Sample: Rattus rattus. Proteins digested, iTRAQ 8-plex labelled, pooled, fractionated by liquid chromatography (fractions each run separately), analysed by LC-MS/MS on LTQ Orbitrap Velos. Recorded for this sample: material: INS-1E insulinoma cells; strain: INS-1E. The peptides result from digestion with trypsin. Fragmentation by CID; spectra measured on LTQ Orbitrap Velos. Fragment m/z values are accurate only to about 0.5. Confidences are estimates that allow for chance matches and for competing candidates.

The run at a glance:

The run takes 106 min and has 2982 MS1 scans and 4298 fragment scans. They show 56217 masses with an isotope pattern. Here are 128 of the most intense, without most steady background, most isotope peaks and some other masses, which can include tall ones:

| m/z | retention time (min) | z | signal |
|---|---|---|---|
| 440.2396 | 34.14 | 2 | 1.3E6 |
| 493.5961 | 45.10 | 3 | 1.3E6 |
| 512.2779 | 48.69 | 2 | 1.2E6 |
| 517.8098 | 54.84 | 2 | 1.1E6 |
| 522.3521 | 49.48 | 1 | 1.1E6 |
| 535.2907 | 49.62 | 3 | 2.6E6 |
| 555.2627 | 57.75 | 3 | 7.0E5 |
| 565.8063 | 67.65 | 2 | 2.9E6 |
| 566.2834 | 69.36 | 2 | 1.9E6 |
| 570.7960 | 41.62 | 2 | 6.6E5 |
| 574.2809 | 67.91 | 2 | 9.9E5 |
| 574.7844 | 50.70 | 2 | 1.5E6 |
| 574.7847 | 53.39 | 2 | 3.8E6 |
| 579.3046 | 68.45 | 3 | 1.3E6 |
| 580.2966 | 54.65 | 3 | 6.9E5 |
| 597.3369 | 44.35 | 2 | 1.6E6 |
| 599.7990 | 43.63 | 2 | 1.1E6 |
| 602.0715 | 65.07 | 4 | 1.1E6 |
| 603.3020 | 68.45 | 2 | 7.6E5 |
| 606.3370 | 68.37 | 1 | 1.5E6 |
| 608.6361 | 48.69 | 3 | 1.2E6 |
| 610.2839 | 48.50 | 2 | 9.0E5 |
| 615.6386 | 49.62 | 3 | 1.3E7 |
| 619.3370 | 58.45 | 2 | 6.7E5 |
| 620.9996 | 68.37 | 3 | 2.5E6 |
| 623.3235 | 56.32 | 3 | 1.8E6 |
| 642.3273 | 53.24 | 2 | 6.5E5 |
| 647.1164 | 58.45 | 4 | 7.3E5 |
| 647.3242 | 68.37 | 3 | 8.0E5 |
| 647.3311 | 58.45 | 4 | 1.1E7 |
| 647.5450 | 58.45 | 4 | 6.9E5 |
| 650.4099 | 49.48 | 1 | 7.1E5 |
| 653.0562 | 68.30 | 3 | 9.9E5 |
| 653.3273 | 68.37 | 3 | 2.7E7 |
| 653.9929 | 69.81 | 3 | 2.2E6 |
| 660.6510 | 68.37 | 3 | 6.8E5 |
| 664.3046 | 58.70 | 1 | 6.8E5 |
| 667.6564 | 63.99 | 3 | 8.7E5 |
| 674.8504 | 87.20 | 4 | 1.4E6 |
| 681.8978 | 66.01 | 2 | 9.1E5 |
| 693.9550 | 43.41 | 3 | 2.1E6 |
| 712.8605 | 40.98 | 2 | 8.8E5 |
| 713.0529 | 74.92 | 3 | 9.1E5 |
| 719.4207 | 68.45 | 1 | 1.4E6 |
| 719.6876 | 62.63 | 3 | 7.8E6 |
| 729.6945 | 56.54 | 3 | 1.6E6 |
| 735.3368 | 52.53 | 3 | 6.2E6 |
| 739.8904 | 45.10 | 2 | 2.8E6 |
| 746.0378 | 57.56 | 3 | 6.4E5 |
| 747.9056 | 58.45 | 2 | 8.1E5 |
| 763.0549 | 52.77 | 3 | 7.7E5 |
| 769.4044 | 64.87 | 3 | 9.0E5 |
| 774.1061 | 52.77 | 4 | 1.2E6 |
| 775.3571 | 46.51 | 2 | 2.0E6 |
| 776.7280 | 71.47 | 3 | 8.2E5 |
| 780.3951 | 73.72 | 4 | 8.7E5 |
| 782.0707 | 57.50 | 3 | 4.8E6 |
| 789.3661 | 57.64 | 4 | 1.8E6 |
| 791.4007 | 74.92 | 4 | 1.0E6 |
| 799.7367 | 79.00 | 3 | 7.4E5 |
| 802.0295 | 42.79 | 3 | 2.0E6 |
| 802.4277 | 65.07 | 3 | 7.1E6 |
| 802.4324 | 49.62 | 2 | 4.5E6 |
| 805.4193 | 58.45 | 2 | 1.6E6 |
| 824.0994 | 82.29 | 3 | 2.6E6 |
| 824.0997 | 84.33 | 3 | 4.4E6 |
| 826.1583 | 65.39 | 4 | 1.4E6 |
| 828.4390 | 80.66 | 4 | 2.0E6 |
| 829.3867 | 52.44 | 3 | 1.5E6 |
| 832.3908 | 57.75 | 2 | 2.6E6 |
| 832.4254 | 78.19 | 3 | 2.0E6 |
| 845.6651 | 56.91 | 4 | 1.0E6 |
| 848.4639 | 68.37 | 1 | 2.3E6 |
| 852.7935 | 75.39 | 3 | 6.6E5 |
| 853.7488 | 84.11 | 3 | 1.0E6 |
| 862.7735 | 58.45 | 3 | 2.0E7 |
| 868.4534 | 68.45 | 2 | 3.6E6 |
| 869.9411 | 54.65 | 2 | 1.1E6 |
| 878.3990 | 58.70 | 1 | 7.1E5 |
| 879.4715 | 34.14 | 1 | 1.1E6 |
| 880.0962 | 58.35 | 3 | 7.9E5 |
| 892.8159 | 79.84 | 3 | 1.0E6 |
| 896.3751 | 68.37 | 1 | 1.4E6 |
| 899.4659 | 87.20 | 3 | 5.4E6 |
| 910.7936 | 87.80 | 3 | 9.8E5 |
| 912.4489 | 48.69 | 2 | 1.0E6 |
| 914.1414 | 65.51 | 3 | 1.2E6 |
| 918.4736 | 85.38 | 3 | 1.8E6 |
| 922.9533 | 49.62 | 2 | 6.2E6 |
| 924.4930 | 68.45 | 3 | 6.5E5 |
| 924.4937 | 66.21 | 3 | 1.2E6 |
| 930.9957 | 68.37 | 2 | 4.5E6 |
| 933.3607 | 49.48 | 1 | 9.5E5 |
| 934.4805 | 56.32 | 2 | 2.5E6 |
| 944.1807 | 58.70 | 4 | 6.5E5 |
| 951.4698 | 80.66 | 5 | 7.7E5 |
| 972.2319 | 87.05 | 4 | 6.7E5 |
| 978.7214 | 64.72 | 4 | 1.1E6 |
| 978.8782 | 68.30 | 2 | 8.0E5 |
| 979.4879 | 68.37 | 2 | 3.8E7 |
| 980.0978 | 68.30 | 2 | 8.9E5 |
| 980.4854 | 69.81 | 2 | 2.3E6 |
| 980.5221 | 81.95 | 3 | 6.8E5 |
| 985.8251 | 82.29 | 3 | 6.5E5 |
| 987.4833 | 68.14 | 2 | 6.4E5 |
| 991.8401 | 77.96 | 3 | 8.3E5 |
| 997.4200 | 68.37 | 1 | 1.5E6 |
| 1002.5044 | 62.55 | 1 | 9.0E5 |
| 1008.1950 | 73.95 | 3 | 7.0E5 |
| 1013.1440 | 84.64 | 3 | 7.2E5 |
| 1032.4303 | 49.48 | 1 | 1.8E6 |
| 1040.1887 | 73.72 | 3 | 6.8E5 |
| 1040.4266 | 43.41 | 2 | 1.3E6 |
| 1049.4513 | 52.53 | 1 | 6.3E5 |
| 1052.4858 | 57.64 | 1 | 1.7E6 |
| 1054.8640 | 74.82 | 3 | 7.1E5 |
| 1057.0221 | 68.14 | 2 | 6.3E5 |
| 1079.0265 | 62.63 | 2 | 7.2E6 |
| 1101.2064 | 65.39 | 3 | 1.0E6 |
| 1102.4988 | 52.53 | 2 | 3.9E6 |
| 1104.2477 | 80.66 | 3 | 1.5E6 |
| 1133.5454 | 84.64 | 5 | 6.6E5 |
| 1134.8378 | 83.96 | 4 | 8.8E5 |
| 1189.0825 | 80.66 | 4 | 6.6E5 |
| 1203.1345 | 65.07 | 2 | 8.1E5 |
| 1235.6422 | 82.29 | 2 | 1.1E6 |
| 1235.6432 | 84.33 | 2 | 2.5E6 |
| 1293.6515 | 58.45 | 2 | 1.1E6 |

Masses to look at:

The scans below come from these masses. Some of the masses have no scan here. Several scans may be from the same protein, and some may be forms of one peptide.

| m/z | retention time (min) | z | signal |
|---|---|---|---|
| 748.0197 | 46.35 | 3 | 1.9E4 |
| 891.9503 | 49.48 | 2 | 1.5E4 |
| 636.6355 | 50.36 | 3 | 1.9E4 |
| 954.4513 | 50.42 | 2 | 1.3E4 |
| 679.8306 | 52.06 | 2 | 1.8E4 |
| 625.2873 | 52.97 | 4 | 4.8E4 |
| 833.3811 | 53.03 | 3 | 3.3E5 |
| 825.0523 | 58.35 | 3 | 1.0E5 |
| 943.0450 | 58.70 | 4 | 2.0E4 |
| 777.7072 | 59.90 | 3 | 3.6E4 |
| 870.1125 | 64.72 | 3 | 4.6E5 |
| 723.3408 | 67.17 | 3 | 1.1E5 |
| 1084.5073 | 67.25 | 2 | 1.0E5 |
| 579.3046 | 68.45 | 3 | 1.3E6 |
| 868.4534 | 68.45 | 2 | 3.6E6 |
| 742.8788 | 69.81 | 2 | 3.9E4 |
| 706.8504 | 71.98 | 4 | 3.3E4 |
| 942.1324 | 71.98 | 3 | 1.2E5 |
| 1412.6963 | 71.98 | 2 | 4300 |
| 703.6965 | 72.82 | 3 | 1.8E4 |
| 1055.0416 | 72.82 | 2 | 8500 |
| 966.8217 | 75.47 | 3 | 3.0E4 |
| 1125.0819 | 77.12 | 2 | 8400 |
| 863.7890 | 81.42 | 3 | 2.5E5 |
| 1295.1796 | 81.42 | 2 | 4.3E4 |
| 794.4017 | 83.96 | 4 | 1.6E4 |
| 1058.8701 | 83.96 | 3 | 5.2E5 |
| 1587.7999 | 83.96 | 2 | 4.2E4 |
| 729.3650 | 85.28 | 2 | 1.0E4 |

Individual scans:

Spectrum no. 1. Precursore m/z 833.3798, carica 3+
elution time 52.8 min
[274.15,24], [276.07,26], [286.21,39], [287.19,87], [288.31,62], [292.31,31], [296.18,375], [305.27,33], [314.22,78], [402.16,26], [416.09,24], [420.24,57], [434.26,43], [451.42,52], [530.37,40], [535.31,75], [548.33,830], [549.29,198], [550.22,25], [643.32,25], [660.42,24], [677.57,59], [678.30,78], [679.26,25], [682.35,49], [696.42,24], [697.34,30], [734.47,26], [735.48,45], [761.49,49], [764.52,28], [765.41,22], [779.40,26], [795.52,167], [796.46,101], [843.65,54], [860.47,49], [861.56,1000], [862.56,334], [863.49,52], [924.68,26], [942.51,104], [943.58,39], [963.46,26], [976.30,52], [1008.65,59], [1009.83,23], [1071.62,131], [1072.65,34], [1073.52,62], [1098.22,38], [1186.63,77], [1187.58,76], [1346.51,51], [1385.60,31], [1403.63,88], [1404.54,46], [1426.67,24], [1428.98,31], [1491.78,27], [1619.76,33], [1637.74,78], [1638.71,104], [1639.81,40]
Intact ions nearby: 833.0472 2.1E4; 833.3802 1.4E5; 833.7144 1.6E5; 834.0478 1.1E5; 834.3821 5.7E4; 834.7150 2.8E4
Proposed peptide: [iTRAQ8plex]-DDM[Oxidation]IFEDC[Carbamidomethyl]GSM[Oxidation]PSEPK[iTRAQ8plex] (prob. 0.99)
Peak assignments:
[274.15,24] n/a, [276.07,26] n/a, [286.21,39] n/a, [287.19,87] n/a, [288.31,62] n/a, [292.31,31] n/a, [296.18,375] n/a, [305.27,33] n/a, [314.22,78] n/a, [402.16,26] n/a, [416.09,24] n/a, [420.24,57] b1, [434.26,43] n/a, [451.42,52] y1, [530.37,40] n/a, [535.31,75] b2, [548.33,830] y2 or y7++, [549.29,198] n/a, [550.22,25] n/a, [643.32,25] n/a, [660.42,24] y3-NH3, [677.57,59] y3, [678.30,78] n/a, [679.26,25] n/a, [682.35,49] b3, [696.42,24] n/a, [697.34,30] n/a, [734.47,26] n/a, [735.48,45] n/a, [761.49,49] n/a, [764.52,28] y4, [765.41,22] n/a, [779.40,26] n/a, [795.52,167] b4, [796.46,101] b4 M+1, [843.65,54] n/a, [860.47,49] n/a, [861.56,1000] y5, [862.56,334] y5 M+1, [863.49,52] n/a, [924.68,26] n/a, [942.51,104] b5, [943.58,39] b5 M+1, [963.46,26] n/a, [976.30,52] n/a, [1008.65,59] y6, [1009.83,23] y6 M+1, [1071.62,131] b6, [1072.65,34] b6 M+1, [1073.52,62] n/a, [1098.22,38] n/a, [1186.63,77] b7, [1187.58,76] n/a, [1346.51,51] b8, [1385.60,31] b9-H2O, [1403.63,88] b9, [1404.54,46] b9 M+1, [1426.67,24] n/a, [1428.98,31] n/a, [1491.78,27] n/a, [1619.76,33] b11-H2O, [1637.74,78] b11, [1638.71,104] n/a, [1639.81,40] n/a

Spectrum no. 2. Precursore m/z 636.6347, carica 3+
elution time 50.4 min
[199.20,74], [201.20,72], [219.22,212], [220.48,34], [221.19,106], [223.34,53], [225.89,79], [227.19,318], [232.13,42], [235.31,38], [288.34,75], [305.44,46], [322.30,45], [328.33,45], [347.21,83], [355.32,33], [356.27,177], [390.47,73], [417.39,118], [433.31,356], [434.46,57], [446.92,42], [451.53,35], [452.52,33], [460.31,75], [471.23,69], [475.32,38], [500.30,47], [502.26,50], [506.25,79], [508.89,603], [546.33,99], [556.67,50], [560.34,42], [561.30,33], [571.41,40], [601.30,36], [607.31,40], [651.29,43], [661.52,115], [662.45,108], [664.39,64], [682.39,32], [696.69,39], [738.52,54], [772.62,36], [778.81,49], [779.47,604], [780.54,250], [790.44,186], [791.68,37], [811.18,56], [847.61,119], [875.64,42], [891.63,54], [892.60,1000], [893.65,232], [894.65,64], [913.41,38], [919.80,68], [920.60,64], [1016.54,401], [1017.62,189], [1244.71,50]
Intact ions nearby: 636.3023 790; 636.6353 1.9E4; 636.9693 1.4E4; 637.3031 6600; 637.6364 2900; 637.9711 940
Proposed peptide: [iTRAQ8plex]-QC[Carbamidomethyl]ADLPEEDEELR (prob. 0.99)
Peak assignments:
[199.20,74] n/a, [201.20,72] n/a, [219.22,212] n/a, [220.48,34] n/a, [221.19,106] n/a, [223.34,53] n/a, [225.89,79] n/a, [227.19,318] n/a, [232.13,42] n/a, [235.31,38] n/a, [288.34,75] y2, [305.44,46] n/a, [322.30,45] n/a, [328.33,45] n/a, [347.21,83] n/a, [355.32,33] n/a, [356.27,177] n/a, [390.47,73] n/a, [417.39,118] y3, [433.31,356] b1, [434.46,57] b1 M+1, [446.92,42] n/a, [451.53,35] n/a, [452.52,33] n/a, [460.31,75] y7++, [471.23,69] n/a, [475.32,38] n/a, [500.30,47] n/a, [502.26,50] n/a, [506.25,79] n/a, [508.89,603] y8++, [546.33,99] y4, [556.67,50] n/a, [560.34,42] n/a, [561.30,33] n/a, [571.41,40] n/a, [601.30,36] n/a, [607.31,40] n/a, [651.29,43] n/a, [661.52,115] y5, [662.45,108] n/a, [664.39,64] b3, [682.39,32] n/a, [696.69,39] n/a, [738.52,54] y12++, [772.62,36] n/a, [778.81,49] n/a, [779.47,604] b4, [780.54,250] b4 M+1, [790.44,186] y6, [791.68,37] n/a, [811.18,56] n/a, [847.61,119] n/a, [875.64,42] n/a, [891.63,54] n/a, [892.60,1000] b5, [893.65,232] b5 M+1, [894.65,64] n/a, [913.41,38] n/a, [919.80,68] n/a, [920.60,64] n/a, [1016.54,401] y8, [1017.62,189] y8 M+1, [1244.71,50] y10

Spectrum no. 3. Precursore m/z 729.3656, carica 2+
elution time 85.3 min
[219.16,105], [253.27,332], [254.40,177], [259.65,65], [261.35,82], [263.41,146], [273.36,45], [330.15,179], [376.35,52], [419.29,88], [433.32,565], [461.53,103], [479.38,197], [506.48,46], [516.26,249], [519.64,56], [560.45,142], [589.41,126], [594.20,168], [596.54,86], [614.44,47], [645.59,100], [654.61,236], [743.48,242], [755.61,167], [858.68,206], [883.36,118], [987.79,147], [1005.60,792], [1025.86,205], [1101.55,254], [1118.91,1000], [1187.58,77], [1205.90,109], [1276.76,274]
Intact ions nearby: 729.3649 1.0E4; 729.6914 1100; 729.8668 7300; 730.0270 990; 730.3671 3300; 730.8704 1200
Proposed peptide: [iTRAQ8plex]-QYFDFLSAY (prob. 0.99)
Peak assignments:
[219.16,105] n/a, [253.27,332] y2, [254.40,177] n/a, [259.65,65] n/a, [261.35,82] n/a, [263.41,146] n/a, [273.36,45] n/a, [330.15,179] n/a, [376.35,52] n/a, [419.29,88] n/a, [433.32,565] b1, [461.53,103] n/a, [479.38,197] n/a, [506.48,46] n/a, [516.26,249] n/a, [519.64,56] n/a, [560.45,142] n/a, [589.41,126] n/a, [594.20,168] n/a, [596.54,86] b2, [614.44,47] n/a, [645.59,100] n/a, [654.61,236] n/a, [743.48,242] b3, [755.61,167] n/a, [858.68,206] b4, [883.36,118] n/a, [987.79,147] b5-H2O, [1005.60,792] b5, [1025.86,205] n/a, [1101.55,254] b6-NH3, [1118.91,1000] b6, [1187.58,77] b7-H2O, [1205.90,109] b7, [1276.76,274] b8

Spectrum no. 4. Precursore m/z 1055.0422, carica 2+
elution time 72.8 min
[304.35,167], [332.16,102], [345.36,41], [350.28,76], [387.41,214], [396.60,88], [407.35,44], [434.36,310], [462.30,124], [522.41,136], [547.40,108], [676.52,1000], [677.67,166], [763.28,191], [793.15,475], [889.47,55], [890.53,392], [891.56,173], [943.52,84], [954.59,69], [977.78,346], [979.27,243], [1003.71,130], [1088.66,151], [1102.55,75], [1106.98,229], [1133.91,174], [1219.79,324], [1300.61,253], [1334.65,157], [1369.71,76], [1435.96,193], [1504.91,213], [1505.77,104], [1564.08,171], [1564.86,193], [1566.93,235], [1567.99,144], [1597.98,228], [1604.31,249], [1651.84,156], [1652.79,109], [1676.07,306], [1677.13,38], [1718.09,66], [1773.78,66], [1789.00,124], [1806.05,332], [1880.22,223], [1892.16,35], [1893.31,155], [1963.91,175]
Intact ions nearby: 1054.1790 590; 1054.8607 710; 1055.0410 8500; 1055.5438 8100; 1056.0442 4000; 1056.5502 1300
Proposed peptide: [iTRAQ8plex]-ELGNGDIEGEDAFLLGR (prob. 0.99)
Peak assignments:
[304.35,167] n/a, [332.16,102] n/a, [345.36,41] y3, [350.28,76] n/a, [387.41,214] n/a, [396.60,88] n/a, [407.35,44] n/a, [434.36,310] b1, [462.30,124] n/a, [522.41,136] n/a, [547.40,108] b2, [676.52,1000] y6, [677.67,166] y6 M+1, [763.28,191] n/a, [793.15,475] n/a, [889.47,55] n/a, [890.53,392] b6, [891.56,173] b6 M+1, [943.52,84] n/a, [954.59,69] n/a, [977.78,346] y9, [979.27,243] n/a, [1003.71,130] b7, [1088.66,151] y10-H2O, [1102.55,75] n/a, [1106.98,229] y10, [1133.91,174] n/a, [1219.79,324] y11, [1300.61,253] b10-H2O, [1334.65,157] y12, [1369.71,76] n/a, [1435.96,193] n/a, [1504.91,213] b12, [1505.77,104] n/a, [1564.08,171] n/a, [1564.86,193] n/a, [1566.93,235] n/a, [1567.99,144] n/a, [1597.98,228] n/a, [1604.31,249] n/a, [1651.84,156] b13, [1652.79,109] b13 M+1, [1676.07,306] y16, [1677.13,38] y16 M+1, [1718.09,66] n/a, [1773.78,66] n/a, [1789.00,124] n/a, [1806.05,332] n/a, [1880.22,223] n/a, [1892.16,35] n/a, [1893.31,155] n/a, [1963.91,175] n/a

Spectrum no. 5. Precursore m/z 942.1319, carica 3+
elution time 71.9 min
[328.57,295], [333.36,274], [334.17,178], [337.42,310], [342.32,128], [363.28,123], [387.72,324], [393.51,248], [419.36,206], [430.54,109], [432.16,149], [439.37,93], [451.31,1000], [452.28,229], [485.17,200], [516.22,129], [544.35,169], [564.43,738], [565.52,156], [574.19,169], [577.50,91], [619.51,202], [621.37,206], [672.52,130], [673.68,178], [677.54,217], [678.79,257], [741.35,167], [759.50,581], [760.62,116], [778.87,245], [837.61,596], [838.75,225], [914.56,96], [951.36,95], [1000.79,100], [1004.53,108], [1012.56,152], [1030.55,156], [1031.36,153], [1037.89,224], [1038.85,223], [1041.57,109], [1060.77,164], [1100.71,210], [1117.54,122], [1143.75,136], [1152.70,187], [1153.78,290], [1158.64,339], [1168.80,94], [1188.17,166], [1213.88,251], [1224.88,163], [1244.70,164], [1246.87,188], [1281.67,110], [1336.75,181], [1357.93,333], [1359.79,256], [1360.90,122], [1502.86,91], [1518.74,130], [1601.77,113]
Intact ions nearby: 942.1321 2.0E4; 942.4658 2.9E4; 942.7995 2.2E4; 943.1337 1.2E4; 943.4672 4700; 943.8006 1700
Proposed peptide: [iTRAQ8plex]-M[Oxidation]YGSPEDGSIDEADLSC[Carbamidomethyl]ILK[iTRAQ8plex] (prob. 0.99)
Peak assignments:
[328.57,295] n/a, [333.36,274] n/a, [334.17,178] n/a, [337.42,310] n/a, [342.32,128] n/a, [363.28,123] n/a, [387.72,324] n/a, [393.51,248] n/a, [419.36,206] y4++, [430.54,109] n/a, [432.16,149] n/a, [439.37,93] n/a, [451.31,1000] y1, [452.28,229] n/a, [485.17,200] n/a, [516.22,129] n/a, [544.35,169] n/a, [564.43,738] y2, [565.52,156] y2 M+1, [574.19,169] n/a, [577.50,91] n/a, [619.51,202] n/a, [621.37,206] n/a, [672.52,130] b3, [673.68,178] n/a, [677.54,217] y3, [678.79,257] n/a, [741.35,167] b4-H2O, [759.50,581] b4, [760.62,116] b4 M+1, [778.87,245] n/a, [837.61,596] y4, [838.75,225] y4 M+1, [914.56,96] n/a, [951.36,95] b15++, [1000.79,100] n/a, [1004.53,108] n/a, [1012.56,152] n/a, [1030.55,156] n/a, [1031.36,153] n/a, [1037.89,224] y6, [1038.85,223] n/a, [1041.57,109] n/a, [1060.77,164] n/a, [1100.71,210] b7, [1117.54,122] n/a, [1143.75,136] n/a, [1152.70,187] y7, [1153.78,290] n/a, [1158.64,339] n/a, [1168.80,94] n/a, [1188.17,166] n/a, [1213.88,251] n/a, [1224.88,163] n/a, [1244.70,164] b9, [1246.87,188] n/a, [1281.67,110] n/a, [1336.75,181] n/a, [1357.93,333] b10, [1359.79,256] n/a, [1360.90,122] n/a, [1502.86,91] n/a, [1518.74,130] n/a, [1601.77,113] b12

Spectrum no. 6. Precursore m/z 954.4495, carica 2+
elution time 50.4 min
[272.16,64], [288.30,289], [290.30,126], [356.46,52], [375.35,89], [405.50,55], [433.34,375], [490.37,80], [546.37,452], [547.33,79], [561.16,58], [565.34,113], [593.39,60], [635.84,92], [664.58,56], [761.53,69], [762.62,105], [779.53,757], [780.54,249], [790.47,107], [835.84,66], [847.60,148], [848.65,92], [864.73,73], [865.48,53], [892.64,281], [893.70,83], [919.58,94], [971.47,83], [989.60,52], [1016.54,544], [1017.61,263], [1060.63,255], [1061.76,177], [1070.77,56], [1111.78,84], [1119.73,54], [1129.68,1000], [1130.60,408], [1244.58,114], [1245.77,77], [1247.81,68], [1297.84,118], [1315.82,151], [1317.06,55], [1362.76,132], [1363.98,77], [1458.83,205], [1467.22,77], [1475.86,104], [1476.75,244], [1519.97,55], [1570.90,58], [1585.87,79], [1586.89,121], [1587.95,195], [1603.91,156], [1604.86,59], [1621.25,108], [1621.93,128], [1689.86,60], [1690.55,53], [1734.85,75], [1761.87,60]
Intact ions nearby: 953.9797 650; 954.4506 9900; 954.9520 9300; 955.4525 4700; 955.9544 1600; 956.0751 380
Same neutral mass as scan 2, in a different charge state and at about the same time. Recurring here: that scan's b3, b4, b5, y2, y4, y6, y8 and y10.
Proposed peptide: [iTRAQ8plex]-QC[Carbamidomethyl]ADLPEEDEELR (prob. 0.99)
Peak assignments:
[272.16,64] n/a, [288.30,289] y2, [290.30,126] n/a, [356.46,52] n/a, [375.35,89] n/a, [405.50,55] a1, [433.34,375] b1, [490.37,80] n/a, [546.37,452] y4, [547.33,79] y4 M+1, [561.16,58] n/a, [565.34,113] a2 or y9++, [593.39,60] b2, [635.84,92] n/a, [664.58,56] b3, [761.53,69] b4-H2O, [762.62,105] n/a, [779.53,757] b4, [780.54,249] b4 M+1, [790.47,107] y6, [835.84,66] n/a, [847.60,148] n/a, [848.65,92] n/a, [864.73,73] n/a, [865.48,53] n/a, [892.64,281] b5, [893.70,83] b5 M+1, [919.58,94] y7, [971.47,83] n/a, [989.60,52] b6, [1016.54,544] y8, [1017.61,263] y8 M+1, [1060.63,255] n/a, [1061.76,177] n/a, [1070.77,56] n/a, [1111.78,84] n/a, [1119.73,54] n/a, [1129.68,1000] y9, [1130.60,408] y9 M+1, [1244.58,114] y10, [1245.77,77] y10 M+1, [1247.81,68] b8, [1297.84,118] n/a, [1315.82,151] y11, [1317.06,55] n/a, [1362.76,132] b9, [1363.98,77] n/a, [1458.83,205] n/a, [1467.22,77] n/a, [1475.86,104] y12, [1476.75,244] n/a, [1519.97,55] n/a, [1570.90,58] n/a, [1585.87,79] n/a, [1586.89,121] n/a, [1587.95,195] n/a, [1603.91,156] n/a, [1604.86,59] n/a, [1621.25,108] n/a, [1621.93,128] n/a, [1689.86,60] n/a, [1690.55,53] n/a, [1734.85,75] n/a, [1761.87,60] n/a

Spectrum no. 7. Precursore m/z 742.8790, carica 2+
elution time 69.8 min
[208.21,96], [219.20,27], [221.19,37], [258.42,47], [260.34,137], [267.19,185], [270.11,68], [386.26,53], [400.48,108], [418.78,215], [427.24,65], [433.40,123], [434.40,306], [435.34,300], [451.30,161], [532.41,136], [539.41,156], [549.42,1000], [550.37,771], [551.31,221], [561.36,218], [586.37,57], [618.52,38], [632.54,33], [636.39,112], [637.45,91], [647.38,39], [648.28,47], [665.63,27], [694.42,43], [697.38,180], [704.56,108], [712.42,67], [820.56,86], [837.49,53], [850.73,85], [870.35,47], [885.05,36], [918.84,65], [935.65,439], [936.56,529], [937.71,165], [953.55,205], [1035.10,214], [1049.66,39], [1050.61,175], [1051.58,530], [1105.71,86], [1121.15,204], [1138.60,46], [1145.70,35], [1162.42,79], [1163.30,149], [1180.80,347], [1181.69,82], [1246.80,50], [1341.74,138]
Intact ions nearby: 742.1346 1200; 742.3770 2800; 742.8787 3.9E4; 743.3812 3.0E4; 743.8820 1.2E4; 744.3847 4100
Proposed peptide: [iTRAQ8plex]-EDSLADDLFR (prob. 0.99)
Peak assignments:
[208.21,96] n/a, [219.20,27] n/a, [221.19,37] n/a, [258.42,47] n/a, [260.34,137] n/a, [267.19,185] n/a, [270.11,68] n/a, [386.26,53] n/a, [400.48,108] n/a, [418.78,215] n/a, [427.24,65] n/a, [433.40,123] n/a, [434.40,306] b1, [435.34,300] y3, [451.30,161] n/a, [532.41,136] y4-H2O, [539.41,156] n/a, [549.42,1000] b2, [550.37,771] n/a, [551.31,221] n/a, [561.36,218] n/a, [586.37,57] n/a, [618.52,38] b3-H2O, [632.54,33] n/a, [636.39,112] b3, [637.45,91] n/a, [647.38,39] y5-H2O, [648.28,47] y5-NH3, [665.63,27] n/a, [694.42,43] n/a, [697.38,180] n/a, [704.56,108] n/a, [712.42,67] n/a, [820.56,86] b5, [837.49,53] n/a, [850.73,85] n/a, [870.35,47] n/a, [885.05,36] n/a, [918.84,65] n/a, [935.65,439] b6, [936.56,529] y8, [937.71,165] y8 M+1, [953.55,205] n/a, [1035.10,214] n/a, [1049.66,39] n/a, [1050.61,175] b7, [1051.58,530] y9, [1105.71,86] n/a, [1121.15,204] n/a, [1138.60,46] n/a, [1145.70,35] b8-H2O, [1162.42,79] n/a, [1163.30,149] n/a, [1180.80,347] n/a, [1181.69,82] n/a, [1246.80,50] n/a, [1341.74,138] n/a

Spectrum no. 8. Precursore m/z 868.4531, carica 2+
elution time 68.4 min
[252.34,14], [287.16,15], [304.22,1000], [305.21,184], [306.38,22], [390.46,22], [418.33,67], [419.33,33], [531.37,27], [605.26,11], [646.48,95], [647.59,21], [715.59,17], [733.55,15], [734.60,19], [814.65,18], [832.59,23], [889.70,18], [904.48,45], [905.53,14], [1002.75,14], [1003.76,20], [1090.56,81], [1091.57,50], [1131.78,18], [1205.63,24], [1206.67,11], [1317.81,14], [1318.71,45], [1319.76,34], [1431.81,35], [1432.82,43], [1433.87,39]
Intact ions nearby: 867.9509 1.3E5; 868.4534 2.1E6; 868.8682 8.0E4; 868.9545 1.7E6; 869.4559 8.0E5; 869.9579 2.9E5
Proposed peptide: [iTRAQ8plex]-ILDSVGIEADDER (prob. 0.99)
Peak assignments:
[252.34,14] n/a, [287.16,15] n/a, [304.22,1000] y2, [305.21,184] n/a, [306.38,22] n/a, [390.46,22] a1, [418.33,67] b1, [419.33,33] n/a, [531.37,27] b2, [605.26,11] y5, [646.48,95] b3, [647.59,21] b3 M+1, [715.59,17] b4-H2O, [733.55,15] b4, [734.60,19] n/a, [814.65,18] b5-H2O, [832.59,23] b5, [889.70,18] b6, [904.48,45] y8, [905.53,14] y8 M+1, [1002.75,14] b7, [1003.76,20] n/a, [1090.56,81] y10, [1091.57,50] y10 M+1, [1131.78,18] b8, [1205.63,24] y11, [1206.67,11] y11 M+1, [1317.81,14] b10, [1318.71,45] y12, [1319.76,34] y12 M+1, [1431.81,35] n/a, [1432.82,43] b11, [1433.87,39] b11 M+1

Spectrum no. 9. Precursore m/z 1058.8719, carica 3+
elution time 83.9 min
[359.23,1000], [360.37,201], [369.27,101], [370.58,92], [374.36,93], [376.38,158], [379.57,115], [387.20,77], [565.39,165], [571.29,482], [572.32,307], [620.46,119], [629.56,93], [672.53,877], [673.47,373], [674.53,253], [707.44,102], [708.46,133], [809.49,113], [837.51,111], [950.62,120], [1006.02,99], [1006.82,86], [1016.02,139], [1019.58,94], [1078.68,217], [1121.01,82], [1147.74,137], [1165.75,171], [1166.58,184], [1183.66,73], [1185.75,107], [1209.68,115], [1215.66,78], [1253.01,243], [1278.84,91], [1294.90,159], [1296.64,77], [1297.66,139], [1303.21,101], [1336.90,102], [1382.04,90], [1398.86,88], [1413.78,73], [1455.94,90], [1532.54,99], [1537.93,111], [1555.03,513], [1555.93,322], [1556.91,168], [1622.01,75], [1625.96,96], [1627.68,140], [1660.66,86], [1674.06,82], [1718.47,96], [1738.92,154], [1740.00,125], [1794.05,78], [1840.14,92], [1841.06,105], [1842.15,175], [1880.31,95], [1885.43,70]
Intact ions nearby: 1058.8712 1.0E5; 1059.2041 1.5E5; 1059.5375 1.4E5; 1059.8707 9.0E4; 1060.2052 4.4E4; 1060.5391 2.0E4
Proposed peptide: [iTRAQ8plex]-DLSSPSQYDTGVALTGLSC[Carbamidomethyl]FVTPDLAR (prob. 0.99)
Peak assignments:
[359.23,1000] y3, [360.37,201] y3 M+1, [369.27,101] n/a, [370.58,92] n/a, [374.36,93] n/a, [376.38,158] n/a, [379.57,115] n/a, [387.20,77] n/a, [565.39,165] n/a, [571.29,482] y5, [572.32,307] n/a, [620.46,119] b3, [629.56,93] n/a, [672.53,877] y6, [673.47,373] y6 M+1, [674.53,253] n/a, [707.44,102] b4, [708.46,133] n/a, [809.49,113] n/a, [837.51,111] n/a, [950.62,120] n/a, [1006.02,99] b17++, [1006.82,86] n/a, [1016.02,139] n/a, [1019.58,94] b7, [1078.68,217] y9 or y20++, [1121.01,82] n/a, [1147.74,137] n/a, [1165.75,171] y10, [1166.58,184] n/a, [1183.66,73] n/a, [1185.75,107] n/a, [1209.68,115] n/a, [1215.66,78] n/a, [1253.01,243] n/a, [1278.84,91] y11, [1294.90,159] n/a, [1296.64,77] n/a, [1297.66,139] b9, [1303.21,101] n/a, [1336.90,102] n/a, [1382.04,90] n/a, [1398.86,88] b10, [1413.78,73] n/a, [1455.94,90] b11, [1532.54,99] n/a, [1537.93,111] b12-NH3, [1555.03,513] b12, [1555.93,322] b12 M+1, [1556.91,168] n/a, [1622.01,75] n/a, [1625.96,96] b13, [1627.68,140] n/a, [1660.66,86] n/a, [1674.06,82] n/a, [1718.47,96] n/a, [1738.92,154] b14, [1740.00,125] b14 M+1, [1794.05,78] n/a, [1840.14,92] b15, [1841.06,105] b15 M+1, [1842.15,175] n/a, [1880.31,95] n/a, [1885.43,70] n/a

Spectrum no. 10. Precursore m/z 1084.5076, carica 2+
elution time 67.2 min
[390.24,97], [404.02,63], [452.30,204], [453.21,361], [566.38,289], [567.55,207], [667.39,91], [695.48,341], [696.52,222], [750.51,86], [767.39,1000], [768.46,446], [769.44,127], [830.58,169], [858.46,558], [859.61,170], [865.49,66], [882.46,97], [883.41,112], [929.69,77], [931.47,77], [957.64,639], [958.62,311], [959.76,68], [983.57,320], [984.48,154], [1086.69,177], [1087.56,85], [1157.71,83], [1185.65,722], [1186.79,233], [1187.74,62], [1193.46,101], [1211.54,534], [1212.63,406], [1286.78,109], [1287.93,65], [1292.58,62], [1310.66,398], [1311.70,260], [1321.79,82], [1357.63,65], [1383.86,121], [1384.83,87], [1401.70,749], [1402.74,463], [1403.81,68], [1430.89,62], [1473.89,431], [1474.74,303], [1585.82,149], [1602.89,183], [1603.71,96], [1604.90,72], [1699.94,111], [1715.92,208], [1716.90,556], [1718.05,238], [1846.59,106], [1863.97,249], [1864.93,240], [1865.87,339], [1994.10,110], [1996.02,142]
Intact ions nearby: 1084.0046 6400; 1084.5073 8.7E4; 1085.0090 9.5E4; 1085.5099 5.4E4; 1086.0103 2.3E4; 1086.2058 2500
Proposed peptide: [iTRAQ8plex]-FNEYVEVTDAQDYDR (prob. 0.99)
Peak assignments:
[390.24,97] n/a, [404.02,63] n/a, [452.30,204] b1, [453.21,361] y3, [566.38,289] b2, [567.55,207] n/a, [667.39,91] a3, [695.48,341] b3, [696.52,222] n/a, [750.51,86] n/a, [767.39,1000] y6, [768.46,446] y6 M+1, [769.44,127] n/a, [830.58,169] a4, [858.46,558] b4, [859.61,170] b4 M+1, [865.49,66] y7-NH3, [882.46,97] y7, [883.41,112] n/a, [929.69,77] a5, [931.47,77] n/a, [957.64,639] b5, [958.62,311] b5 M+1, [959.76,68] n/a, [983.57,320] y8, [984.48,154] y8 M+1, [1086.69,177] b6, [1087.56,85] b6 M+1, [1157.71,83] a7, [1185.65,722] b7, [1186.79,233] b7 M+1, [1187.74,62] n/a, [1193.46,101] n/a, [1211.54,534] y10, [1212.63,406] y10 M+1, [1286.78,109] b8, [1287.93,65] b8 M+1, [1292.58,62] y11-H2O, [1310.66,398] y11, [1311.70,260] y11 M+1, [1321.79,82] n/a, [1357.63,65] n/a, [1383.86,121] b9-H2O, [1384.83,87] b9-H2O M+1, [1401.70,749] b9, [1402.74,463] b9 M+1, [1403.81,68] n/a, [1430.89,62] n/a, [1473.89,431] y12, [1474.74,303] y12 M+1, [1585.82,149] y13-NH3, [1602.89,183] y13, [1603.71,96] y13 M+1, [1604.90,72] n/a, [1699.94,111] n/a, [1715.92,208] b12, [1716.90,556] y14, [1718.05,238] y14 M+1, [1846.59,106] n/a, [1863.97,249] n/a, [1864.93,240] n/a, [1865.87,339] n/a, [1994.10,110] b14, [1996.02,142] n/a

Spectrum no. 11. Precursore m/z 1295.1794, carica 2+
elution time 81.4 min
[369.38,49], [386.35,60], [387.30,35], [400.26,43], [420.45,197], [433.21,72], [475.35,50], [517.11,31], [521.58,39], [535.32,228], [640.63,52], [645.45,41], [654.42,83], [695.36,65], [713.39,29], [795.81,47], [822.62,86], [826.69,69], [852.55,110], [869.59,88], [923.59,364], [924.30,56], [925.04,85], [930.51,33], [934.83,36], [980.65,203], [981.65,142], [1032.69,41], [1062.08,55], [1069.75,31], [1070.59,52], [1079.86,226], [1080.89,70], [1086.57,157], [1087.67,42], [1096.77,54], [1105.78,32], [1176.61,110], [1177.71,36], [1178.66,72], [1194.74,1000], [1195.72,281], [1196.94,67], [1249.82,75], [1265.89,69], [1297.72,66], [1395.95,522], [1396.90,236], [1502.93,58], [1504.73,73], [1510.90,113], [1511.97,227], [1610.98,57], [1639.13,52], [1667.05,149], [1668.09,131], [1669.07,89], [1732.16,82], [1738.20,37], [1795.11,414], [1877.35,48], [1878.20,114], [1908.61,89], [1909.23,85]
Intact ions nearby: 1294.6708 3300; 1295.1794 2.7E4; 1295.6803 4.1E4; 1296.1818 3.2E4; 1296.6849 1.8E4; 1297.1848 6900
Proposed peptide: [iTRAQ8plex]-DDFLGQVDVPLYPLPTENPR (prob. 0.98)
Peak assignments:
[369.38,49] y3-NH3, [386.35,60] y3, [387.30,35] n/a, [400.26,43] n/a, [420.45,197] b1, [433.21,72] n/a, [475.35,50] n/a, [517.11,31] n/a, [521.58,39] n/a, [535.32,228] b2, [640.63,52] n/a, [645.45,41] n/a, [654.42,83] a3, [695.36,65] n/a, [713.39,29] y6, [795.81,47] n/a, [822.62,86] n/a, [826.69,69] y7, [852.55,110] b5, [869.59,88] y15++, [923.59,364] y8, [924.30,56] n/a, [925.04,85] n/a, [930.51,33] n/a, [934.83,36] n/a, [980.65,203] b6, [981.65,142] b6 M+1, [1032.69,41] n/a, [1062.08,55] n/a, [1069.75,31] y9-NH3, [1070.59,52] n/a, [1079.86,226] b7, [1080.89,70] b7 M+1, [1086.57,157] y9, [1087.67,42] y9 M+1, [1096.77,54] n/a, [1105.78,32] n/a, [1176.61,110] b8-H2O, [1177.71,36] n/a, [1178.66,72] n/a, [1194.74,1000] b8, [1195.72,281] b8 M+1, [1196.94,67] n/a, [1249.82,75] n/a, [1265.89,69] a9, [1297.72,66] n/a, [1395.95,522] y12, [1396.90,236] y12 M+1, [1502.93,58] n/a, [1504.73,73] n/a, [1510.90,113] y13, [1511.97,227] n/a, [1610.98,57] n/a, [1639.13,52] n/a, [1667.05,149] b12, [1668.09,131] b12 M+1, [1669.07,89] n/a, [1732.16,82] n/a, [1738.20,37] y15, [1795.11,414] y16, [1877.35,48] n/a, [1878.20,114] n/a, [1908.61,89] n/a, [1909.23,85] n/a

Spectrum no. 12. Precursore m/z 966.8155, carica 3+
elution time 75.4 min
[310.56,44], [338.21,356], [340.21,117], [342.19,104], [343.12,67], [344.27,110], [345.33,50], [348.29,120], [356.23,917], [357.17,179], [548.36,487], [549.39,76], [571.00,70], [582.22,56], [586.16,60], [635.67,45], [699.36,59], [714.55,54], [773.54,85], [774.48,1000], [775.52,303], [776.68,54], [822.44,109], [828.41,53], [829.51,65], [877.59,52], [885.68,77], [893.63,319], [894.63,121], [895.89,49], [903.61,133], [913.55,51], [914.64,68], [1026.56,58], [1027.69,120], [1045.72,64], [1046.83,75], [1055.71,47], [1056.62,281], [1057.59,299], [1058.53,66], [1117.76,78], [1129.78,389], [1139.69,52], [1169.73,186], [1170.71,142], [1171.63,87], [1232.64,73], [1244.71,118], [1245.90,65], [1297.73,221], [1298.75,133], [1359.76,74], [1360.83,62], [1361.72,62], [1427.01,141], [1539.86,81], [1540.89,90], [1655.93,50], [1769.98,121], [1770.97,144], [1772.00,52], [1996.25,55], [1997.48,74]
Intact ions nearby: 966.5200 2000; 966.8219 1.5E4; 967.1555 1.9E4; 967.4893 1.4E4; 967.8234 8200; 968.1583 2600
Proposed peptide: [iTRAQ8plex]-AW[Dioxidation]DIAYLQEIDDPEEPEPK[iTRAQ8plex] (prob. 0.85)
Peak assignments:
[310.56,44] n/a, [338.21,356] n/a, [340.21,117] n/a, [342.19,104] n/a, [343.12,67] n/a, [344.27,110] n/a, [345.33,50] n/a, [348.29,120] a1, [356.23,917] n/a, [357.17,179] n/a, [548.36,487] y2, [549.39,76] y2 M+1, [571.00,70] n/a, [582.22,56] n/a, [586.16,60] n/a, [635.67,45] n/a, [699.36,59] n/a, [714.55,54] n/a, [773.54,85] n/a, [774.48,1000] y4, [775.52,303] y4 M+1, [776.68,54] n/a, [822.44,109] b4, [828.41,53] n/a, [829.51,65] n/a, [877.59,52] n/a, [885.68,77] n/a, [893.63,319] b5, [894.63,121] b5 M+1, [895.89,49] n/a, [903.61,133] y5, [913.55,51] n/a, [914.64,68] n/a, [1026.56,58] n/a, [1027.69,120] n/a, [1045.72,64] n/a, [1046.83,75] n/a, [1055.71,47] n/a, [1056.62,281] b6, [1057.59,299] n/a, [1058.53,66] n/a, [1117.76,78] n/a, [1129.78,389] y7, [1139.69,52] n/a, [1169.73,186] b7, [1170.71,142] b7 M+1, [1171.63,87] n/a, [1232.64,73] n/a, [1244.71,118] y8, [1245.90,65] y8 M+1, [1297.73,221] b8, [1298.75,133] b8 M+1, [1359.76,74] y9, [1360.83,62] y9 M+1, [1361.72,62] n/a, [1427.01,141] b9, [1539.86,81] b10, [1540.89,90] b10 M+1, [1655.93,50] n/a, [1769.98,121] b12, [1770.97,144] b12 M+1, [1772.00,52] n/a, [1996.25,55] b14, [1997.48,74] n/a

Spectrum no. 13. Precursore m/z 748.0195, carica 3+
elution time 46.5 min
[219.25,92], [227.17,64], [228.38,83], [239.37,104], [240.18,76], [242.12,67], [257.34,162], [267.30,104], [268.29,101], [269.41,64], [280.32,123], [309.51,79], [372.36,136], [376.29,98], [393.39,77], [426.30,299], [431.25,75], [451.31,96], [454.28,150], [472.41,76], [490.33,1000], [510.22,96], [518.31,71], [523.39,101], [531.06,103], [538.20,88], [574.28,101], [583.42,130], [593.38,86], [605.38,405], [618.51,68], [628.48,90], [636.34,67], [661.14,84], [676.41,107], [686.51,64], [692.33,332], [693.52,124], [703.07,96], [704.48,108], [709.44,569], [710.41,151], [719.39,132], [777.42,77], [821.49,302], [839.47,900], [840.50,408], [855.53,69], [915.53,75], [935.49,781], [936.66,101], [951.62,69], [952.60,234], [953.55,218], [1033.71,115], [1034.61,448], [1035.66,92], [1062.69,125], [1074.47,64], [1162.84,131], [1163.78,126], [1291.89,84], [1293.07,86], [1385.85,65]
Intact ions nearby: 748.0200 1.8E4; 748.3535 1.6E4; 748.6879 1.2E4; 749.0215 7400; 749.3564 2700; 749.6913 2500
Proposed peptide: [iTRAQ8plex]-AM[Oxidation]ADPEVQQIM[Dioxidation]SDPAMR (prob. 0.75); or [iTRAQ8plex]-AM[Oxidation]ADPEVQQIMSDPAM[Dioxidation]R (prob. 0.10)
Peak assignments, assuming the first:
[219.25,92] n/a, [227.17,64] n/a, [228.38,83] n/a, [239.37,104] n/a, [240.18,76] n/a, [242.12,67] n/a, [257.34,162] n/a, [267.30,104] n/a, [268.29,101] n/a, [269.41,64] n/a, [280.32,123] n/a, [309.51,79] n/a, [372.36,136] n/a, [376.29,98] b1, [393.39,77] n/a, [426.30,299] n/a, [431.25,75] n/a, [451.31,96] n/a, [454.28,150] n/a, [472.41,76] n/a, [490.33,1000] n/a, [510.22,96] n/a, [518.31,71] n/a, [523.39,101] b2, [531.06,103] n/a, [538.20,88] n/a, [574.28,101] n/a, [583.42,130] n/a, [593.38,86] n/a, [605.38,405] n/a, [618.51,68] n/a, [628.48,90] n/a, [636.34,67] n/a, [661.14,84] n/a, [676.41,107] y6, [686.51,64] n/a, [692.33,332] n/a, [693.52,124] n/a, [703.07,96] n/a, [704.48,108] n/a, [709.44,569] b4, [710.41,151] b4 M+1, [719.39,132] n/a, [777.42,77] n/a, [821.49,302] n/a, [839.47,900] y7, [840.50,408] y7 M+1, [855.53,69] n/a, [915.53,75] n/a, [935.49,781] b6, [936.66,101] b6 M+1, [951.62,69] n/a, [952.60,234] y8, [953.55,218] n/a, [1033.71,115] n/a, [1034.61,448] b7 or b16++, [1035.66,92] n/a, [1062.69,125] n/a, [1074.47,64] n/a, [1162.84,131] n/a, [1163.78,126] n/a, [1291.89,84] n/a, [1293.07,86] n/a, [1385.85,65] b10-H2O

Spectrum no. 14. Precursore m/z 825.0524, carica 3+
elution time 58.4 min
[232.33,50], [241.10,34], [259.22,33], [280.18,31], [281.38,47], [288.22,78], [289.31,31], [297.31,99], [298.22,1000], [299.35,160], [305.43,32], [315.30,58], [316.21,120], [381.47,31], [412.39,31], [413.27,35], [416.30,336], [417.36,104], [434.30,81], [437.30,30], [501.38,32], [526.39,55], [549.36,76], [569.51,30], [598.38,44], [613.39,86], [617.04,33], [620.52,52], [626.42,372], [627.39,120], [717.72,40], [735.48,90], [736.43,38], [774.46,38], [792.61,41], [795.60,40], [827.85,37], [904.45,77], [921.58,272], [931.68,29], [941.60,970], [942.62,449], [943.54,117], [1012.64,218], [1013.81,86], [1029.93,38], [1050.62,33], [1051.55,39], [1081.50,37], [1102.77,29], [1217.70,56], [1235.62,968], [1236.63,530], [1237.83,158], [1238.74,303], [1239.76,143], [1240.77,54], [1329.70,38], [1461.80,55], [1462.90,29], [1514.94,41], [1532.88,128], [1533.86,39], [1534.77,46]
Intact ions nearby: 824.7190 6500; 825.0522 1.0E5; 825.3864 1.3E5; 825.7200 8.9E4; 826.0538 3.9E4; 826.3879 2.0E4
Proposed peptide: [iTRAQ8plex]-EDGEGEEGQPEAPW[Dioxidation]PLPSGR (prob. 0.85)
Peak assignments:
[232.33,50] y2, [241.10,34] n/a, [259.22,33] n/a, [280.18,31] n/a, [281.38,47] n/a, [288.22,78] n/a, [289.31,31] n/a, [297.31,99] n/a, [298.22,1000] n/a, [299.35,160] n/a, [305.43,32] n/a, [315.30,58] n/a, [316.21,120] n/a, [381.47,31] n/a, [412.39,31] n/a, [413.27,35] n/a, [416.30,336] y4, [417.36,104] y4 M+1, [434.30,81] b1, [437.30,30] n/a, [501.38,32] n/a, [526.39,55] n/a, [549.36,76] b2, [569.51,30] n/a, [598.38,44] n/a, [613.39,86] n/a, [617.04,33] n/a, [620.52,52] n/a, [626.42,372] y6, [627.39,120] y6 M+1, [717.72,40] n/a, [735.48,90] b4, [736.43,38] b4 M+1, [774.46,38] b5-H2O, [792.61,41] b5, [795.60,40] n/a, [827.85,37] n/a, [904.45,77] n/a, [921.58,272] b6, [931.68,29] n/a, [941.60,970] y8, [942.62,449] y8 M+1, [943.54,117] n/a, [1012.64,218] y9, [1013.81,86] y9 M+1, [1029.93,38] n/a, [1050.62,33] b7, [1051.55,39] n/a, [1081.50,37] n/a, [1102.77,29] n/a, [1217.70,56] b9-H2O, [1235.62,968] b9, [1236.63,530] b9 M+1, [1237.83,158] n/a, [1238.74,303] y11, [1239.76,143] y11 M+1, [1240.77,54] n/a, [1329.70,38] n/a, [1461.80,55] b11, [1462.90,29] b11 M+1, [1514.94,41] n/a, [1532.88,128] b12, [1533.86,39] b12 M+1, [1534.77,46] n/a

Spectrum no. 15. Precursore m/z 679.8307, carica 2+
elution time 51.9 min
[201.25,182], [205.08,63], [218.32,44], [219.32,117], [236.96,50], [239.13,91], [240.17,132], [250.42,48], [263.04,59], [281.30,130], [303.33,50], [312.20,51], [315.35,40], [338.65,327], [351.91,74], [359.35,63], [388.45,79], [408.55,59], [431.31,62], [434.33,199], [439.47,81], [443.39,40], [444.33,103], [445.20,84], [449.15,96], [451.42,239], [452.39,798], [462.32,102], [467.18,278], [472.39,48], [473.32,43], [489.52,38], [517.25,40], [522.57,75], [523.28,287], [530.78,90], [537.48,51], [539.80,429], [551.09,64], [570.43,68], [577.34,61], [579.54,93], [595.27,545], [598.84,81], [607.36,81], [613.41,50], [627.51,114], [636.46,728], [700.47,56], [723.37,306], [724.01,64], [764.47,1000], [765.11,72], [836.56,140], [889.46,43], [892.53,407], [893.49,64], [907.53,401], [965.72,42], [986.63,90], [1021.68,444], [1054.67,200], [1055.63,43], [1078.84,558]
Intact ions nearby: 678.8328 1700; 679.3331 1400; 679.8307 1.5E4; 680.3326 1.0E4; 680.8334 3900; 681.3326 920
Proposed peptide: [iTRAQ8plex]-M[Oxidation]ALQQEGFD (prob. 0.99)
Peak assignments:
[201.25,182] n/a, [205.08,63] n/a, [218.32,44] n/a, [219.32,117] n/a, [236.96,50] n/a, [239.13,91] n/a, [240.17,132] n/a, [250.42,48] n/a, [263.04,59] n/a, [281.30,130] y2, [303.33,50] n/a, [312.20,51] n/a, [315.35,40] n/a, [338.65,327] n/a, [351.91,74] n/a, [359.35,63] n/a, [388.45,79] n/a, [408.55,59] n/a, [431.31,62] n/a, [434.33,199] n/a, [439.47,81] n/a, [443.39,40] n/a, [444.33,103] n/a, [445.20,84] n/a, [449.15,96] n/a, [451.42,239] n/a, [452.39,798] b1, [462.32,102] n/a, [467.18,278] y4, [472.39,48] n/a, [473.32,43] n/a, [489.52,38] n/a, [517.25,40] n/a, [522.57,75] n/a, [523.28,287] b2, [530.78,90] n/a, [537.48,51] n/a, [539.80,429] n/a, [551.09,64] n/a, [570.43,68] n/a, [577.34,61] y5-H2O, [579.54,93] n/a, [595.27,545] y5, [598.84,81] n/a, [607.36,81] n/a, [613.41,50] n/a, [627.51,114] n/a, [636.46,728] b3, [700.47,56] n/a, [723.37,306] y6, [724.01,64] n/a, [764.47,1000] b4, [765.11,72] n/a, [836.56,140] y7, [889.46,43] y8-H2O, [892.53,407] b5, [893.49,64] b5 M+1, [907.53,401] y8, [965.72,42] n/a, [986.63,90] n/a, [1021.68,444] b6, [1054.67,200] n/a, [1055.63,43] n/a, [1078.84,558] b7

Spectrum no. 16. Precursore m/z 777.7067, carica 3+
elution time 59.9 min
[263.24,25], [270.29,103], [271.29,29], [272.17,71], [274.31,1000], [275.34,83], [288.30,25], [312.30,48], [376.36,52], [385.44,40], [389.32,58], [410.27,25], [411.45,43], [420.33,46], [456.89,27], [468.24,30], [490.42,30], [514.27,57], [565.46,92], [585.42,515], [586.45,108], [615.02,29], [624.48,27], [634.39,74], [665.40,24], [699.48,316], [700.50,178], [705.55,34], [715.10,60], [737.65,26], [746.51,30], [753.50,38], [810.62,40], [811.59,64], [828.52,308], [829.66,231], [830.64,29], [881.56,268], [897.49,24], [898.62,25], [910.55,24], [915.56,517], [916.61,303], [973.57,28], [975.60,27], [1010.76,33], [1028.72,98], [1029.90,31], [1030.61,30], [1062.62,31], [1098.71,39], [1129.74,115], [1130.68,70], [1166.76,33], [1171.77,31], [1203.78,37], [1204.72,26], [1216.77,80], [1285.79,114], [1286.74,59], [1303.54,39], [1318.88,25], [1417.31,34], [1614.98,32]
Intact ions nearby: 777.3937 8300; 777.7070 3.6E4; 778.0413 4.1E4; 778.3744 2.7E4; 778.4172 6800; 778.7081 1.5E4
Proposed peptide: [iTRAQ8plex]-ADM[Oxidation]DQFTSSISENPVDVR (prob. 0.99)
Peak assignments:
[263.24,25] n/a, [270.29,103] n/a, [271.29,29] n/a, [272.17,71] n/a, [274.31,1000] y2, [275.34,83] n/a, [288.30,25] n/a, [312.30,48] n/a, [376.36,52] b1, [385.44,40] n/a, [389.32,58] y3, [410.27,25] n/a, [411.45,43] n/a, [420.33,46] n/a, [456.89,27] n/a, [468.24,30] n/a, [490.42,30] n/a, [514.27,57] n/a, [565.46,92] b7++, [585.42,515] y5, [586.45,108] y5 M+1, [615.02,29] n/a, [624.48,27] n/a, [634.39,74] n/a, [665.40,24] n/a, [699.48,316] y6, [700.50,178] y6 M+1, [705.55,34] n/a, [715.10,60] n/a, [737.65,26] n/a, [746.51,30] n/a, [753.50,38] b4, [810.62,40] n/a, [811.59,64] y7-NH3, [828.52,308] y7, [829.66,231] n/a, [830.64,29] n/a, [881.56,268] b5, [897.49,24] y8-H2O, [898.62,25] y8-NH3, [910.55,24] n/a, [915.56,517] y8, [916.61,303] y8 M+1, [973.57,28] n/a, [975.60,27] n/a, [1010.76,33] n/a, [1028.72,98] y9 or b6, [1029.90,31] n/a, [1030.61,30] n/a, [1062.62,31] n/a, [1098.71,39] n/a, [1129.74,115] b7, [1130.68,70] b7 M+1, [1166.76,33] n/a, [1171.77,31] n/a, [1203.78,37] n/a, [1204.72,26] n/a, [1216.77,80] b8, [1285.79,114] y12-H2O, [1286.74,59] n/a, [1303.54,39] b9, [1318.88,25] n/a, [1417.31,34] n/a, [1614.98,32] n/a

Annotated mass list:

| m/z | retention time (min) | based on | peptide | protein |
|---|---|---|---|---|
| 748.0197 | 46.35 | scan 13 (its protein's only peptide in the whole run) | [iTRAQ8plex]-AM[Oxidation]ADPEVQQIM[Dioxidation]SDPAMR (site uncertain) | Stip1 (rests on one peptide) |
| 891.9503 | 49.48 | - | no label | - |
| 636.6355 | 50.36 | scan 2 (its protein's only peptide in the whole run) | [iTRAQ8plex]-QC[Carbamidomethyl]ADLPEEDEELR | Vps18 (rests on one peptide) |
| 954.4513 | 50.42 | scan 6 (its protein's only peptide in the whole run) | [iTRAQ8plex]-QC[Carbamidomethyl]ADLPEEDEELR | Vps18 (rests on one peptide) |
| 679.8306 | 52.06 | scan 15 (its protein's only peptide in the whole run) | [iTRAQ8plex]-M[Oxidation]ALQQEGFD | Pcsk2 (rests on one peptide) |
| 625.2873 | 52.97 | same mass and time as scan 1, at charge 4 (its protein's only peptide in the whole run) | [iTRAQ8plex]-DDM[Oxidation]IFEDC[Carbamidomethyl]GSM[Oxidation]PSEPK[iTRAQ8plex] | Atp1b1 (rests on one peptide) |
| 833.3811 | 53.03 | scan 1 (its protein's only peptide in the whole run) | [iTRAQ8plex]-DDM[Oxidation]IFEDC[Carbamidomethyl]GSM[Oxidation]PSEPK[iTRAQ8plex] | Atp1b1 (rests on one peptide) |
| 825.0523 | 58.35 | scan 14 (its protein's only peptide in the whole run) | [iTRAQ8plex]-EDGEGEEGQPEAPW[Dioxidation]PLPSGR | Scrib (rests on one peptide) |
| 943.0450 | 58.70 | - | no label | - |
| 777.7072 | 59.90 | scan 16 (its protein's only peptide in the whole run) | [iTRAQ8plex]-ADM[Oxidation]DQFTSSISENPVDVR | Aplp2 (rests on one peptide) |
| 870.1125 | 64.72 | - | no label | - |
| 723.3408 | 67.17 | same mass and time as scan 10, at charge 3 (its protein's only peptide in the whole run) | [iTRAQ8plex]-FNEYVEVTDAQDYDR | Phactr4 (rests on one peptide) |
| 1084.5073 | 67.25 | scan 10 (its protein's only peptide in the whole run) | [iTRAQ8plex]-FNEYVEVTDAQDYDR | Phactr4 (rests on one peptide) |
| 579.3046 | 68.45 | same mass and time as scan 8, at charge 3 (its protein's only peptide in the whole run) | [iTRAQ8plex]-ILDSVGIEADDER | Rplp2 (rests on one peptide) |
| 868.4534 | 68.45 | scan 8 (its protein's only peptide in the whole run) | [iTRAQ8plex]-ILDSVGIEADDER | Rplp2 (rests on one peptide) |
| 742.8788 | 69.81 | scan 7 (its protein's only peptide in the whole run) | [iTRAQ8plex]-EDSLADDLFR | Nbn (rests on one peptide) |
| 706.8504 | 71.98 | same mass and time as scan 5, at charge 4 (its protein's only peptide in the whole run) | [iTRAQ8plex]-M[Oxidation]YGSPEDGSIDEADLSC[Carbamidomethyl]ILK[iTRAQ8plex] | Lpcat1 (rests on one peptide) |
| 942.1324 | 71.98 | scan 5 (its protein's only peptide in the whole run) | [iTRAQ8plex]-M[Oxidation]YGSPEDGSIDEADLSC[Carbamidomethyl]ILK[iTRAQ8plex] | Lpcat1 (rests on one peptide) |
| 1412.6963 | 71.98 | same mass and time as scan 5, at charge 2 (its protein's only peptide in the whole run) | [iTRAQ8plex]-M[Oxidation]YGSPEDGSIDEADLSC[Carbamidomethyl]ILK[iTRAQ8plex] | Lpcat1 (rests on one peptide) |
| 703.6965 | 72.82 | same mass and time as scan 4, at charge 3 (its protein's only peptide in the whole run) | [iTRAQ8plex]-ELGNGDIEGEDAFLLGR | Luzp1 (rests on one peptide) |
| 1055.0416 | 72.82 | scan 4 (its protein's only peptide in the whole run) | [iTRAQ8plex]-ELGNGDIEGEDAFLLGR | Luzp1 (rests on one peptide) |
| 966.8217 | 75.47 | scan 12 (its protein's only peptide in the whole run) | [iTRAQ8plex]-AW[Dioxidation]DIAYLQEIDDPEEPEPK[iTRAQ8plex] | Wdr3 (rests on one peptide) |
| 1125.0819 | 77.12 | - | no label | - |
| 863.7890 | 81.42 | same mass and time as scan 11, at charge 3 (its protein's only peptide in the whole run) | [iTRAQ8plex]-DDFLGQVDVPLYPLPTENPR | Nedd4 (rests on one peptide) |
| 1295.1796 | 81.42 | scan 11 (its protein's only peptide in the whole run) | [iTRAQ8plex]-DDFLGQVDVPLYPLPTENPR | Nedd4 (rests on one peptide) |
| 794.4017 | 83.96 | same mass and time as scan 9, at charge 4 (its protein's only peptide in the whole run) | [iTRAQ8plex]-DLSSPSQYDTGVALTGLSC[Carbamidomethyl]FVTPDLAR | Ap3d1 (rests on one peptide) |
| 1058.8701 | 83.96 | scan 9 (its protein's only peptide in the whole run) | [iTRAQ8plex]-DLSSPSQYDTGVALTGLSC[Carbamidomethyl]FVTPDLAR | Ap3d1 (rests on one peptide) |
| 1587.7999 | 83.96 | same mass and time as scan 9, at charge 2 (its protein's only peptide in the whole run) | [iTRAQ8plex]-DLSSPSQYDTGVALTGLSC[Carbamidomethyl]FVTPDLAR | Ap3d1 (rests on one peptide) |
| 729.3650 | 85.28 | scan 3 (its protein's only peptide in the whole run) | [iTRAQ8plex]-QYFDFLSAY | Oat (rests on one peptide) |